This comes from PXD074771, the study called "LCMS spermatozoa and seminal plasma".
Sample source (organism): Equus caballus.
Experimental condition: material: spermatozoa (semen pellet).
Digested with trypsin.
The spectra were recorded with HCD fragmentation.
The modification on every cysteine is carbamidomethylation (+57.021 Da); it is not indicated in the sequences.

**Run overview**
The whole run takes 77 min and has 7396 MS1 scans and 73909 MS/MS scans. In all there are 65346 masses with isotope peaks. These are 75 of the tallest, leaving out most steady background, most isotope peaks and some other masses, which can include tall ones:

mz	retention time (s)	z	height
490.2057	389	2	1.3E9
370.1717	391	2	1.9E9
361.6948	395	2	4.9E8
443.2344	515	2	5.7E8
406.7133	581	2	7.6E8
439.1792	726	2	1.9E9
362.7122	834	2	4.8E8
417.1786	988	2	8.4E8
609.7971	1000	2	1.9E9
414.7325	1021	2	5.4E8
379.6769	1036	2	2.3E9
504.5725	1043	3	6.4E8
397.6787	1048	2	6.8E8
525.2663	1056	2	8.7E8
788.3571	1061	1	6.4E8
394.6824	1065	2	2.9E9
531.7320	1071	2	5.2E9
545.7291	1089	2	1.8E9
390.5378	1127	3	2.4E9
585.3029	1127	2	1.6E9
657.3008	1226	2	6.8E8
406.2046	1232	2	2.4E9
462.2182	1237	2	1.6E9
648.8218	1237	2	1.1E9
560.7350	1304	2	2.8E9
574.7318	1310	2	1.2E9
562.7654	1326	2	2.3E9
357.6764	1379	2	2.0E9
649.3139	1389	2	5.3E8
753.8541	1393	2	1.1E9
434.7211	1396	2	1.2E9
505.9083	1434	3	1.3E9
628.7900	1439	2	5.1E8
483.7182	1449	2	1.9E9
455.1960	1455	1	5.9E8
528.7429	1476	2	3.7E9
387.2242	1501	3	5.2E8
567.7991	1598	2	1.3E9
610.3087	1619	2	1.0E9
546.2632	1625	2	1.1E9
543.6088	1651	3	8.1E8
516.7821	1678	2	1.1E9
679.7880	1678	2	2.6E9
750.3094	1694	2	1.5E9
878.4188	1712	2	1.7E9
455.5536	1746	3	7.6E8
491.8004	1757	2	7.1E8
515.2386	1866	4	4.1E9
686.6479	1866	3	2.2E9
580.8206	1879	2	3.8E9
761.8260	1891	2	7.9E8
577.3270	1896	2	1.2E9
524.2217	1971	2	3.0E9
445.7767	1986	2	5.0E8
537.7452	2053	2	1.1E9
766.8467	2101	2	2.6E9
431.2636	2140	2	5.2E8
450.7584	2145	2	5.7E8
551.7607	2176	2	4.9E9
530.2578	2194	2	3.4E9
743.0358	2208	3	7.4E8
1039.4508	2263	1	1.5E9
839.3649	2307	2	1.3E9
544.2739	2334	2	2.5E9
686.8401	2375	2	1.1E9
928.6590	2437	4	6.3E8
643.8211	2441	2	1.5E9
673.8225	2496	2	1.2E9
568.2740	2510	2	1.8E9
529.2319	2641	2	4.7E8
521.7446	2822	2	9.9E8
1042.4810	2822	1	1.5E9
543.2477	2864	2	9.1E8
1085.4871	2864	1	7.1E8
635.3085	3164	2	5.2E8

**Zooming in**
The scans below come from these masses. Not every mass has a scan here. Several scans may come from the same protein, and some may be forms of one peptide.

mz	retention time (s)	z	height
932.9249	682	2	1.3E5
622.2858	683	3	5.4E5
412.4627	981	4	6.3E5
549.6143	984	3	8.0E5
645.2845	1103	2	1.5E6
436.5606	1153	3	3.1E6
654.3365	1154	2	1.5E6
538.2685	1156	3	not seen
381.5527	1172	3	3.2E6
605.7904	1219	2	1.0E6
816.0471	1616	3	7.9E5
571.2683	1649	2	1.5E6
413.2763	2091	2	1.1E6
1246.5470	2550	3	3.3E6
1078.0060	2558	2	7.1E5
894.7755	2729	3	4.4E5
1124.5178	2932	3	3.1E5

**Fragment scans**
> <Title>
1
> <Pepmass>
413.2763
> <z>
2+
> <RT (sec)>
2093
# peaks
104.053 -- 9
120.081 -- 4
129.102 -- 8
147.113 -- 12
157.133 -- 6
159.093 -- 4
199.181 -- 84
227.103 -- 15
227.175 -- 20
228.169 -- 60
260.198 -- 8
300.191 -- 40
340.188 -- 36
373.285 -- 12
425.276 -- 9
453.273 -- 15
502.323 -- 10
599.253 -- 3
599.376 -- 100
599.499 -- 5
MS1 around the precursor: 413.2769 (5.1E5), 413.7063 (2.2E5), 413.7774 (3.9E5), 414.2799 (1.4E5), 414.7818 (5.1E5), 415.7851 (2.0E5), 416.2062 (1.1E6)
What each peak is: {"147.11": "y1 +K", "260.20": "y2 +L", "373.29": "y3 +L", "502.32": "y4 +E", "599.38": "y5 +P", "300.19": "y5++", "227.18": "b2 +LL", "453.27": "b4 +PE", "129.10": "y1-H2O", "199.18": "a2", "425.28": "a4", "227.10": "int. PE", "340.19": "int. LPE"}
Proposed sequence: LLPELLK
Match probability: 0.80
Next best: something else (0.20)

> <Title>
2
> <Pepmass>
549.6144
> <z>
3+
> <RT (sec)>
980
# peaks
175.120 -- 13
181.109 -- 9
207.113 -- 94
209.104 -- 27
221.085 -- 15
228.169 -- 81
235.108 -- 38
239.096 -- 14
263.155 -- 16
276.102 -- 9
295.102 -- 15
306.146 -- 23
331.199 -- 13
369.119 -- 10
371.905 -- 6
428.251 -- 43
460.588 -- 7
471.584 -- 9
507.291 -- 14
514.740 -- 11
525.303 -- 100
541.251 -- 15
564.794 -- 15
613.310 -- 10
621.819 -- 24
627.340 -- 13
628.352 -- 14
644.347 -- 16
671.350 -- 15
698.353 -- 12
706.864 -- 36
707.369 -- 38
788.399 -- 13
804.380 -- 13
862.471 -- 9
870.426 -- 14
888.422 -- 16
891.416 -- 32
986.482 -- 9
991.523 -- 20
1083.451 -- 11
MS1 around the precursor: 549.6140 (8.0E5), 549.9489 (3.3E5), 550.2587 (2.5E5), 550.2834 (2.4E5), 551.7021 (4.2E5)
What each peak is: {"331.20": "y3 +PSK", "428.25": "y4 +P", "525.30": "y5 +P", "263.16": "y5++", "862.47": "y8 +ISH", "991.52": "y9 +E", "564.79": "y10++ +H", "621.82": "y11++ +N", "671.35": "y12++ +V", "706.86": "y13++ +A", "471.58": "y13+++", "788.40": "y14++ +Y", "235.11": "b2 +AY", "306.15": "b3 +A", "507.29": "y5-H2O", "644.35": "y6-H2O", "207.11": "a2", "707.37": "y13++ 13C"}
Proposed sequence: AYAVNHEISHPPPSK
Match probability: 0.99
Next best: nothing close

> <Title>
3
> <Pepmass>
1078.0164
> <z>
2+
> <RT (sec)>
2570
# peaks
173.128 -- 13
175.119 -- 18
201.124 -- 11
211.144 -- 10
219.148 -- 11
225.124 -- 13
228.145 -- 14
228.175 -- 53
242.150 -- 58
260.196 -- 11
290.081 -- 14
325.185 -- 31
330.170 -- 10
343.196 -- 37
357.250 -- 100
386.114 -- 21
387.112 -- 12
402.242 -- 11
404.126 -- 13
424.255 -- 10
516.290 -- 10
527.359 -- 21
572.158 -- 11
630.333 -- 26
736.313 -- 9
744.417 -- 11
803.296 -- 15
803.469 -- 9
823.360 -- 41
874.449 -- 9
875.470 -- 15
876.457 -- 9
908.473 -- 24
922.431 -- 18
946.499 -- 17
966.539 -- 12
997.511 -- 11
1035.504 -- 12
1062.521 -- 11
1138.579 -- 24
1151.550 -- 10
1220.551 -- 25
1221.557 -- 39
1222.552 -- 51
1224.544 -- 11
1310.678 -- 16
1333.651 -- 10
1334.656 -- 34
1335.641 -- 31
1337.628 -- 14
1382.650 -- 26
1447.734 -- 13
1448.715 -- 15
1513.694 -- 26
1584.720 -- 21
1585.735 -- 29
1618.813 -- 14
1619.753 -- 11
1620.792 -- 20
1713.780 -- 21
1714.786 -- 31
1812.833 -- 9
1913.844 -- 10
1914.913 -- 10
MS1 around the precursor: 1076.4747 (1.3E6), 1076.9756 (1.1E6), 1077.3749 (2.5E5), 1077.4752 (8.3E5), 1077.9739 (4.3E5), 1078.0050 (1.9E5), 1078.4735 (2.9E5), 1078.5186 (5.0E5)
What each peak is: {"260.20": "y2 +LK", "357.25": "y3 +P", "527.36": "y5 +GI", "803.47": "y7 +FE", "966.54": "y8 +Y", "1138.58": "y10 +GD", "1382.65": "y12 +DE", "1513.69": "y13 +M", "1584.72": "y14 +A", "1713.78": "y15 +E", "1812.83": "y16 +V", "242.15": "b2 +LQ", "343.20": "b3 +T", "225.12": "b2-NH3", "325.19": "b3-H2O", "424.26": "b4-H2O", "1585.74": "y14 13C", "1714.79": "y15 13C"}
Proposed sequence: LQTVEAMDEGDYFEGIPLK
Match probability: 0.99
Next best: nothing close
Probably mixed in: ECNMGNLICDAMINNNLR [z=2] - y1 175.12, b2 290.08, b3 404.13, y4 516.29, y5 630.33, y10 1220.55

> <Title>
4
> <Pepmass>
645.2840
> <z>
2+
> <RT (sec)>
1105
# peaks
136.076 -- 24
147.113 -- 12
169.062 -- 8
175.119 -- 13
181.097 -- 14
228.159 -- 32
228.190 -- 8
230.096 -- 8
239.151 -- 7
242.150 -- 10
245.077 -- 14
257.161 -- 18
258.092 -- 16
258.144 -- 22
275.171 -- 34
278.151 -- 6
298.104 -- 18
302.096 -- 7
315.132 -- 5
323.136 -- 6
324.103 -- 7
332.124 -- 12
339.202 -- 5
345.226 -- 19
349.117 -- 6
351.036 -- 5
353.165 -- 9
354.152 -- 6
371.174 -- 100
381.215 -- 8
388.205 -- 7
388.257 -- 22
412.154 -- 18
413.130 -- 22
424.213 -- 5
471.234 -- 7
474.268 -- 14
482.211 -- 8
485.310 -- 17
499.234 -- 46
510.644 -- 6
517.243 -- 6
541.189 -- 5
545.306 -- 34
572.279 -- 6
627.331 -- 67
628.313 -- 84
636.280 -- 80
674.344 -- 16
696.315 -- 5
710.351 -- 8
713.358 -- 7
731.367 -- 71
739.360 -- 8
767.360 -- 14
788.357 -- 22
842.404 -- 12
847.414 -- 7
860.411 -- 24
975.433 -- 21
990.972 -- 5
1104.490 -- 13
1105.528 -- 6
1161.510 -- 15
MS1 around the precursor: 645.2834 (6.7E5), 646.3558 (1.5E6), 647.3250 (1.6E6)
What each peak is: {"175.12": "y1 +R", "345.23": "y3 +GL", "474.27": "y4 +E", "545.31": "y5 +A", "674.34": "y6 +E", "731.37": "y7 +G", "860.41": "y8 +E", "975.43": "y9 +D", "1104.49": "y10 +E", "1161.51": "y11 +G", "315.13": "b3 +QGE", "713.36": "y7-H2O", "842.40": "y8-H2O", "169.06": "b2-NH3", "298.10": "b3-NH3", "412.15": "b4-H2O", "413.13": "b4-NH3", "541.19": "b5-H2O", "636.28": "precursor-H2O++", "302.10": "int. GED"}
Proposed sequence: QGEDEGEAEGLR
Match probability: 0.99
Next best: nothing close

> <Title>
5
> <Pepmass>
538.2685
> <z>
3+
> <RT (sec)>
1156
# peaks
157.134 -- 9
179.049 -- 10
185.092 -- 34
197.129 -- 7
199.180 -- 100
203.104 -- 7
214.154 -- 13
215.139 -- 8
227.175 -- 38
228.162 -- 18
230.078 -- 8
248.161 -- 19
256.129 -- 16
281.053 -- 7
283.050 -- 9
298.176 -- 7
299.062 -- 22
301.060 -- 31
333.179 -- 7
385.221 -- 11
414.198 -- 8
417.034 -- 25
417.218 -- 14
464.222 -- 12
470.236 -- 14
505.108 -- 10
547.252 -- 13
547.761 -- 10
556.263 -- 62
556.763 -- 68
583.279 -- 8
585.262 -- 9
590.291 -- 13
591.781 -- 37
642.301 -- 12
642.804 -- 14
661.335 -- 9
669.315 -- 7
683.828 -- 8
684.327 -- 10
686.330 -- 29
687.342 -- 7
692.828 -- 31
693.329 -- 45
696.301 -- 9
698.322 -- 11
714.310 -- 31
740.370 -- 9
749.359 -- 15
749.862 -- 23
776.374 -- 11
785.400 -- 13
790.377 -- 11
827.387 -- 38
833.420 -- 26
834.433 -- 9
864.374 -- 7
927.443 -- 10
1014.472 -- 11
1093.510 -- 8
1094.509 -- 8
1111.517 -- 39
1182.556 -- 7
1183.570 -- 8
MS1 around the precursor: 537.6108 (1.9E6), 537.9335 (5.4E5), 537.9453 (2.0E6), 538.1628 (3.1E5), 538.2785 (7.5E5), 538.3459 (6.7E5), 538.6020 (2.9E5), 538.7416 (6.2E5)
What each peak is: {"333.18": "y3 +GEK", "470.24": "y4 +H", "585.26": "y5 +D", "714.31": "y6 +E", "827.39": "y7 +L", "414.20": "y7++", "686.33": "b6", "785.40": "b7 +V", "696.30": "y6-H2O", "669.32": "b6-NH3"}
Proposed sequence: KLAEDEVLEDHGEK at M+1
Match probability: 0.90
Next best: nothing close

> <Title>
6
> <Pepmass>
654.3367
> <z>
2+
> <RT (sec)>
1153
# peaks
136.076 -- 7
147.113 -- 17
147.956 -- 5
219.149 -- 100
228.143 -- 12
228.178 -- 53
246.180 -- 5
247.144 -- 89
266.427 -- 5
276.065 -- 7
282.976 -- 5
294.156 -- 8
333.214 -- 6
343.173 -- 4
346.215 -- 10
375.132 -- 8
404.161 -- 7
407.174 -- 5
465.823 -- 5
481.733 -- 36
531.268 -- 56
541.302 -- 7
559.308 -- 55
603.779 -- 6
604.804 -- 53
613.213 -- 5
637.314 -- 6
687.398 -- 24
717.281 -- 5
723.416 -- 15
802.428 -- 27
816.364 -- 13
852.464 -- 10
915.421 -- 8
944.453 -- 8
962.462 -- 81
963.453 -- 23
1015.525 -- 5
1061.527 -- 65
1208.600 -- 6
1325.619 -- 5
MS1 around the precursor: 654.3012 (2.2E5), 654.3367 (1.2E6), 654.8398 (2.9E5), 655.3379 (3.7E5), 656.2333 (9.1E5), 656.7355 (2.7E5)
What each peak is: {"147.11": "y1 +K", "246.18": "y2 +V", "333.21": "y3 +S", "559.31": "y5 +PE", "687.40": "y6 +K", "802.43": "y7 +D", "962.46": "y8 +C", "481.73": "y8++", "1061.53": "y9 +V", "531.27": "y9++", "1208.60": "y10 +F", "604.80": "y10++", "247.14": "b2 +VF", "346.22": "b3 +V", "541.30": "y5-H2O", "944.45": "y8-H2O", "219.15": "a2", "276.07": "int. CD", "375.13": "int. VCD", "404.16": "int. CDK", "407.17": "int. FVC"}
Proposed sequence: VFVCDKPESVK
Match probability: 0.99
Next best: nothing close

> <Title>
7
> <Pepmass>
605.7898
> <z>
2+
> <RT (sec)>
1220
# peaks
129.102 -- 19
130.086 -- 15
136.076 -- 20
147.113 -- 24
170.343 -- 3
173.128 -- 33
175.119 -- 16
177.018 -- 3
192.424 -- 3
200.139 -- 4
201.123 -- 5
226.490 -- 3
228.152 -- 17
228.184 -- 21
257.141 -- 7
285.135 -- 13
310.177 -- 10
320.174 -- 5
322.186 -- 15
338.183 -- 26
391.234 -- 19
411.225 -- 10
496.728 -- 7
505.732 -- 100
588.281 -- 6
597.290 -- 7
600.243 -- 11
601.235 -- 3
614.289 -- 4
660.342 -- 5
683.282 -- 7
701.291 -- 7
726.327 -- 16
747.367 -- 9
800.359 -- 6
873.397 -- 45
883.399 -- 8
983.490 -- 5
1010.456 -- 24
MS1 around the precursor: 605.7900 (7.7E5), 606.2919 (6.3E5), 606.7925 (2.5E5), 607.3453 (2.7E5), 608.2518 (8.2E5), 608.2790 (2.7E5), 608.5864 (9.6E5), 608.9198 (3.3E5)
What each peak is: {"147.11": "y1 +K", "310.18": "y2 +Y", "411.23": "y3 +T", "597.29": "y5 +AD", "726.33": "y6 +E", "873.40": "y7 +F", "1010.46": "y8 +H", "505.73": "y8++", "201.12": "b2 +TV", "338.18": "b3 +H", "614.29": "b5 +FE", "800.36": "b7 +AD", "129.10": "y1-H2O", "130.09": "y1-NH3", "496.73": "y8-H2O++", "320.17": "b3-H2O", "883.40": "b8-H2O", "173.13": "a2", "257.14": "int. HF-CO", "285.14": "int. HF", "136.08": "immonium Y"}
Proposed sequence: TVHFEADTYK
Match probability: 0.99
Next best: nothing close

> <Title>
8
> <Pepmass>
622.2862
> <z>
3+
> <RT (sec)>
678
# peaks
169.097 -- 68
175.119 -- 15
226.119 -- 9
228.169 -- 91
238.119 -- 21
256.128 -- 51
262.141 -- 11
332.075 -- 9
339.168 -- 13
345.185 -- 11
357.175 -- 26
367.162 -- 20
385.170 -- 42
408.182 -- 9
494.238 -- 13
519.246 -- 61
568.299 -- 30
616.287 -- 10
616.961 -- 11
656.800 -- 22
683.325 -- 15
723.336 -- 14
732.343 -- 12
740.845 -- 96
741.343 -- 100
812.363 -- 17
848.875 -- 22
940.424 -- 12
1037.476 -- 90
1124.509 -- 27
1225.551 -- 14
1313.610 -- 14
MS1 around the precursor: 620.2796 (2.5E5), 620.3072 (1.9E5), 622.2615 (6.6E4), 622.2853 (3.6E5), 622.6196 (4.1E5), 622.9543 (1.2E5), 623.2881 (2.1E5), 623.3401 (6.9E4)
What each peak is: {"175.12": "y1 +R", "568.30": "y4 +HQQ", "683.33": "y5 +D", "812.36": "y6 +E", "940.42": "y7 +Q", "1037.48": "y8 +P", "519.25": "y8++", "1124.51": "y9 +S", "1225.55": "y10 +T", "656.80": "y11++ +S", "740.85": "y13++ +PA", "848.88": "y15++ +SE", "169.10": "b2 +PA", "256.13": "b3 +S", "385.17": "b4 +E", "741.34": "b8", "732.34": "y13-NH3++", "238.12": "b3-H2O", "367.16": "b4-H2O", "723.34": "b8-H2O", "357.18": "a4", "616.29": "precursor-H2O+++", "226.12": "int. PQ"}
Proposed sequence: PASEPASTSPQEDHQQR
Match probability: 0.99
Next best: nothing close

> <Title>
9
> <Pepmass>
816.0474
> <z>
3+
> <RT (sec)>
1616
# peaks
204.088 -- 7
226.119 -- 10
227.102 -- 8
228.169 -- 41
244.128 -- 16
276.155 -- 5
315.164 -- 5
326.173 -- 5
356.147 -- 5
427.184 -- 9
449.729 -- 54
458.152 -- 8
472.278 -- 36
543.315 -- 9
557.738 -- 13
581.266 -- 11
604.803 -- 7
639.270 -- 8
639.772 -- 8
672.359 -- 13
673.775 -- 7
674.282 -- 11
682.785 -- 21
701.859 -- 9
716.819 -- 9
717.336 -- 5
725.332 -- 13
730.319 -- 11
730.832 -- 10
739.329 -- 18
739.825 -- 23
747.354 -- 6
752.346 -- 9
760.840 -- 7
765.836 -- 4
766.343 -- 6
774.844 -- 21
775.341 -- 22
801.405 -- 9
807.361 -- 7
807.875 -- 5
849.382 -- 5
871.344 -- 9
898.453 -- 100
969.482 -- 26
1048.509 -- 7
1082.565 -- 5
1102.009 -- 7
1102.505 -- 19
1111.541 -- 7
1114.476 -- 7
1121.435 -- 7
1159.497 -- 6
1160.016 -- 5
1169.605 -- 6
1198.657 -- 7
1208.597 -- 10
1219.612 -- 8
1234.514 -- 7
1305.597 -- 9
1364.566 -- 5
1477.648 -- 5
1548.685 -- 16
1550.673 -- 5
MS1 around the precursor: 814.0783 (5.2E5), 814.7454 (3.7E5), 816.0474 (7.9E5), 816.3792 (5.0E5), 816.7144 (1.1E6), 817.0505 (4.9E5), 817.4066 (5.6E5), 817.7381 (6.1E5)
What each peak is: {"276.16": "y2 +EK", "472.28": "y4 +PV", "543.32": "y5 +A", "672.36": "y6 +E", "801.41": "y7 +E", "898.45": "y8 +P", "449.73": "y8++", "969.48": "y9 +A", "1082.57": "y10 +L", "1169.61": "y11 +S", "1102.01": "y19++", "244.13": "b2 +KD", "1114.48": "b9", "557.74": "b9++", "639.27": "b10++ +Y", "1364.57": "b11 +S", "682.79": "b11++", "1477.65": "b12 +L", "739.33": "b12++", "1548.69": "b13 +A", "774.84": "b13++", "226.12": "b2-H2O", "227.10": "b2-NH3", "427.18": "b7-NH3++", "673.78": "b11-H2O++", "730.32": "b12-H2O++", "765.84": "b13-H2O++", "326.17": "int. PVE", "356.15": "int. PEE", "639.77": "b10++ 13C", "674.28": "b11-H2O++ 13C", "739.83": "b12++ 13C", "766.34": "b13-H2O++ 13C", "775.34": "b13++ 13C", "1102.51": "y19++ 13C"}
Proposed sequence: KDPEREDEDYSLAPEEAPVEK
Match probability: 0.99
Next best: nothing close

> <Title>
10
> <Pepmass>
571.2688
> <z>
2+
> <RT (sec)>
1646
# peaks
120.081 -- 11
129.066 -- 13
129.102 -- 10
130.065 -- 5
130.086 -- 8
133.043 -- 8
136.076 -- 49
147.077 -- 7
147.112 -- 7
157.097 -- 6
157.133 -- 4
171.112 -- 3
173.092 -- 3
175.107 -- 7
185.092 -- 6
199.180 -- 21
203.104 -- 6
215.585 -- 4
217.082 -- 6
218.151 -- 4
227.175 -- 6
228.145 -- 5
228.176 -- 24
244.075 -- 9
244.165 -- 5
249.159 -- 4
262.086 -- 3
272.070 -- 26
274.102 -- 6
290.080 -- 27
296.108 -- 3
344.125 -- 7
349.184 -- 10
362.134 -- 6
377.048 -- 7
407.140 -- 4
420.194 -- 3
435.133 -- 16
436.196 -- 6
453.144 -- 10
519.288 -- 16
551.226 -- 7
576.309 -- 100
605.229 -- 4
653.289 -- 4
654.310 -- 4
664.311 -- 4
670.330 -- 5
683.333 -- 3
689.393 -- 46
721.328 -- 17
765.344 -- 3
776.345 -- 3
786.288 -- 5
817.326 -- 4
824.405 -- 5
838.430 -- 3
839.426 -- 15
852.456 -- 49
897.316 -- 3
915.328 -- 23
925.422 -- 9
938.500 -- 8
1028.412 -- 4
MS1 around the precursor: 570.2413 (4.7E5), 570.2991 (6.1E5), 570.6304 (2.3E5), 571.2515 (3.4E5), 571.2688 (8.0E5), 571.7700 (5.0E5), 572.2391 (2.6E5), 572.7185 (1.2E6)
What each peak is: {"349.18": "y3 +SSR", "519.29": "y5 +GI", "576.31": "y6 +G", "689.39": "y7 +L", "852.46": "y8 +Y", "290.08": "b2 +EC", "453.14": "b3 +Y", "272.07": "b2-H2O", "435.13": "b3-H2O", "262.09": "a2", "171.11": "int. LG", "133.04": "immonium C(cam)", "136.08": "immonium Y"}
Proposed sequence: ECYLGGISSR
Match probability: 0.99
Next best: nothing close

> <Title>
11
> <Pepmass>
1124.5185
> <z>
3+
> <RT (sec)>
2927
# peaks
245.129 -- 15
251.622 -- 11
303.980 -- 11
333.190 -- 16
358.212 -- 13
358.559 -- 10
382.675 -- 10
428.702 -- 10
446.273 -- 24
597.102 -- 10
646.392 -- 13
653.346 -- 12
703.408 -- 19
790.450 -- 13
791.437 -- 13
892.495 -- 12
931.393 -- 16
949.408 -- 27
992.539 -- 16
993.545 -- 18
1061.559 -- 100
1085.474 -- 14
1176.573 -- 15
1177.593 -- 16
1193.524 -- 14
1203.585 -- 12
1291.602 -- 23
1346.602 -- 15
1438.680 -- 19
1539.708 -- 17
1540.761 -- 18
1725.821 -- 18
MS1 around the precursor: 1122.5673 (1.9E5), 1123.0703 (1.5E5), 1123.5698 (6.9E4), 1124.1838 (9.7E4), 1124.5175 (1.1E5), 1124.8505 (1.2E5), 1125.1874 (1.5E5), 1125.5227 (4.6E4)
What each peak is: none made
Proposed sequence: not identified

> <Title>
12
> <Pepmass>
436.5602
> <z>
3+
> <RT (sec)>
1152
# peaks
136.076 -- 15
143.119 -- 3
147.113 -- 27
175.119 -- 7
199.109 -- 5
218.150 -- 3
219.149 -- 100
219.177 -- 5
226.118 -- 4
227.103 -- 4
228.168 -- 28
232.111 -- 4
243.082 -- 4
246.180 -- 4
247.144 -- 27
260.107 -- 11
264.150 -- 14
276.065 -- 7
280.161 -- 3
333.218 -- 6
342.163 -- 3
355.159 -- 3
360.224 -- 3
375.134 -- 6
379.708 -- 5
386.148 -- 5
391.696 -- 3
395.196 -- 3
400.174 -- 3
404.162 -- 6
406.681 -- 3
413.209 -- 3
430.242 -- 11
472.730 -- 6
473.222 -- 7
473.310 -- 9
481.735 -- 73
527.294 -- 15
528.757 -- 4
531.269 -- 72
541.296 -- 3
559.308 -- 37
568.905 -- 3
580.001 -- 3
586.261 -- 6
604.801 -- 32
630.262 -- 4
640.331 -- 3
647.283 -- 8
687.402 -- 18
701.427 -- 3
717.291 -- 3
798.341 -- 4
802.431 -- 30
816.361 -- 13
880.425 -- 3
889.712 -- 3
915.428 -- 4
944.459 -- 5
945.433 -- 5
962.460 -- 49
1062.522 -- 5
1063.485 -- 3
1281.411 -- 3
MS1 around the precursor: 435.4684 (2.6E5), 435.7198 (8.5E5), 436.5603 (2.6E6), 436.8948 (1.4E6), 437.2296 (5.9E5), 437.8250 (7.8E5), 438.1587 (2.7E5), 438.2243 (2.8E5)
Same neutral mass as scan 6, in a different charge state and at about the same time. Recurring here: that scan's y2, y5, y6, y7, y8, y8++, y9++ and y10++.
What each peak is: {"147.11": "y1 +K", "246.18": "y2 +V", "559.31": "y5 +PES", "280.16": "y5++", "687.40": "y6 +K", "802.43": "y7 +D", "962.46": "y8 +C", "481.74": "y8++", "531.27": "y9++ +V", "604.80": "y10++ +F", "247.14": "b2 +VF", "228.17": "y2-H2O", "541.30": "y5-H2O", "944.46": "y8-H2O", "945.43": "y8-NH3", "472.73": "y8-H2O++", "473.22": "y8-NH3++", "219.15": "a2", "199.11": "int. PE-CO", "227.10": "int. PE", "232.11": "int. VC-CO", "260.11": "int. VC", "276.07": "int. CD", "375.13": "int. VCD", "404.16": "int. CDK"}
Proposed sequence: VFVCDKPESVK
Match probability: 0.99
Next best: nothing close

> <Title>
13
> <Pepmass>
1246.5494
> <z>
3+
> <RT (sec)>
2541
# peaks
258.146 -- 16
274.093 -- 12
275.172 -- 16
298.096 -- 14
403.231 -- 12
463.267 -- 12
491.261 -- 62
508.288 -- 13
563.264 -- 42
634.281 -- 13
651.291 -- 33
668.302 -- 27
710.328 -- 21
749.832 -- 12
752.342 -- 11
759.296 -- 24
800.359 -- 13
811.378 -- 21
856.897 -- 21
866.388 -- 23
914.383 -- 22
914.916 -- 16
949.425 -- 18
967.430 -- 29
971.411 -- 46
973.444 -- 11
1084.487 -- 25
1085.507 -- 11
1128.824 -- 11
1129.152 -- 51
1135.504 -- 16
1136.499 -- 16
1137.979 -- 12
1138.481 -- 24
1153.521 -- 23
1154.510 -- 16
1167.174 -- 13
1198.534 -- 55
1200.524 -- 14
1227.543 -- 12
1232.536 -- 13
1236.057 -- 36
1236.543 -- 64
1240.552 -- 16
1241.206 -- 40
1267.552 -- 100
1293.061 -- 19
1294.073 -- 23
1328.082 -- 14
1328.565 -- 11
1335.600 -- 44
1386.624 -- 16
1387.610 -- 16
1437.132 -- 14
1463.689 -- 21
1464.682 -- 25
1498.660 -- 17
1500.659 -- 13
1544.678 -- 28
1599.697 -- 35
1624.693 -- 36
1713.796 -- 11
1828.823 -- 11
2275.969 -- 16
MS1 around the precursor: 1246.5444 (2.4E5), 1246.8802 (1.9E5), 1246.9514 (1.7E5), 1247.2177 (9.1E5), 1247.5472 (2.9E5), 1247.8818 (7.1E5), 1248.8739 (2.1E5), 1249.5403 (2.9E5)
What each peak is: none made
Proposed sequence: no peptide assigned

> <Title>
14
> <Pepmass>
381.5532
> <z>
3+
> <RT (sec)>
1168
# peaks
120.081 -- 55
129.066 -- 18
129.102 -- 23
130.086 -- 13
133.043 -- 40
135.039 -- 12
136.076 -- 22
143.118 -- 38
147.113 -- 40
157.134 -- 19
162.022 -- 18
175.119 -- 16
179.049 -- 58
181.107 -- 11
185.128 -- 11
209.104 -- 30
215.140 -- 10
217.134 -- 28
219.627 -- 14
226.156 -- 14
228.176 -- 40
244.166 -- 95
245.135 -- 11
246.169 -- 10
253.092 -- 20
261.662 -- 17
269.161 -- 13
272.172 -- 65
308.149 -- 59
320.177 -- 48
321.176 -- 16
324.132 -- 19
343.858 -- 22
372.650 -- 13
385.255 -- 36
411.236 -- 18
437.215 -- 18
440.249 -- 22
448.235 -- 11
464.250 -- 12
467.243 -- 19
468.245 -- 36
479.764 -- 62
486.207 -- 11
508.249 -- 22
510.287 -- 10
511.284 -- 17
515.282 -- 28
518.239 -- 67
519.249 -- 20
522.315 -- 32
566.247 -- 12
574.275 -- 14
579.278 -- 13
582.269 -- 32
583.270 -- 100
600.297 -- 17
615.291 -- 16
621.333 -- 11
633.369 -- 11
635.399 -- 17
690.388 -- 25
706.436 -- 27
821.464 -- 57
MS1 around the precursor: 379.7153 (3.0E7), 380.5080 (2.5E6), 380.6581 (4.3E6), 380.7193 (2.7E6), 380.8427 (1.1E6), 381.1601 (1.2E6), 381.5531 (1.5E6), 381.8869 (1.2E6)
What each peak is: {"175.12": "y1 +R", "272.17": "y2 +P", "385.26": "y3 +I", "522.32": "y4 +H", "261.66": "y4++", "635.40": "y5 +L", "706.44": "y6 +A", "821.46": "y7 +D", "411.24": "y7++", "479.76": "y8++ +H", "320.18": "y8+++", "515.28": "y9++ +A", "343.86": "y9+++", "185.13": "b2 +IA", "437.22": "b4 +HD", "508.25": "b5 +A", "621.33": "b6 +L", "157.13": "a2", "324.13": "int. AHD"}
Proposed sequence: IAHDALHIPR
Match probability: 0.99
Next best: nothing close

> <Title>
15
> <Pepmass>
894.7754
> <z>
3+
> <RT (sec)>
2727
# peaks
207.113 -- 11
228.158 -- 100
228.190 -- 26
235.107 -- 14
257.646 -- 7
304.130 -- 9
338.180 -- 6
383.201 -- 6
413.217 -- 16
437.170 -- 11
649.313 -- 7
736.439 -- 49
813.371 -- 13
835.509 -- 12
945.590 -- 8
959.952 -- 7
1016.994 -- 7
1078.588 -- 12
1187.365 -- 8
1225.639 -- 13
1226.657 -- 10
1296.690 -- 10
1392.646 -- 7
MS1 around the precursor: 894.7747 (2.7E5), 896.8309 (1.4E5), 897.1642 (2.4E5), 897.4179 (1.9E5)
What each peak is: {"413.22": "y3 +HEK", "207.11": "y3++", "736.44": "y6 +PLL", "835.51": "y7 +V", "1078.59": "y9 +NE", "1225.64": "y10 +F", "1296.69": "y11 +A", "1016.99": "y18++", "235.11": "b2 +FS", "437.17": "b4 +SD", "649.31": "b6 +LV", "304.13": "b3-H2O"}
Proposed sequence: FSSDLVDFASTSQAFNEVPLLHEK at M+1
Match probability: 0.90
Next best: nothing close

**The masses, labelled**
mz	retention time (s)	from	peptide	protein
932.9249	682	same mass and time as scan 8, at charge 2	PASEPASTSPQEDHQQR	CLMN
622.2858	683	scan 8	PASEPASTSPQEDHQQR	CLMN
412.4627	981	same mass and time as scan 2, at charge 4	AYAVNHEISHPPPSK	CLMN
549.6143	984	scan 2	AYAVNHEISHPPPSK	CLMN
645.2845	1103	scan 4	QGEDEGEAEGLR	CLMN
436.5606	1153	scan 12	VFVCDKPESVK	CLMN
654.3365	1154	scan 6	VFVCDKPESVK	CLMN
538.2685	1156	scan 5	KLAEDEVLEDHGEK at M+1	CLMN
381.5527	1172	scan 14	IAHDALHIPR	CLMN
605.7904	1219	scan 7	TVHFEADTYK	CLMN
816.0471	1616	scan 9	KDPEREDEDYSLAPEEAPVEK	CLMN
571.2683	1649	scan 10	ECYLGGISSR	CLMN
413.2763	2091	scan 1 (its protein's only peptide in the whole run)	LLPELLK (uncertain)	GALNS, if the peptide is right (rests on one peptide)
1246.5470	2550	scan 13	not assigned	-
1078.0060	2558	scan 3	LQTVEAMDEGDYFEGIPLK	CLMN
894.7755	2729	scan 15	FSSDLVDFASTSQAFNEVPLLHEK at M+1	CLMN
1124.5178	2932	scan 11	not assigned	-

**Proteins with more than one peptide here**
- Scans 2, 3, 4, 5, 6, 7, 8, 9, 10, 12, 14 and 15: 11 peptides of Calmin (CLMN, A0A5F5PTQ3). These scans cover residues 253-262, 335-370, 425-434, 551-569, 573-610, 639-659, 676-687 and 815-831 of its 1073 residues.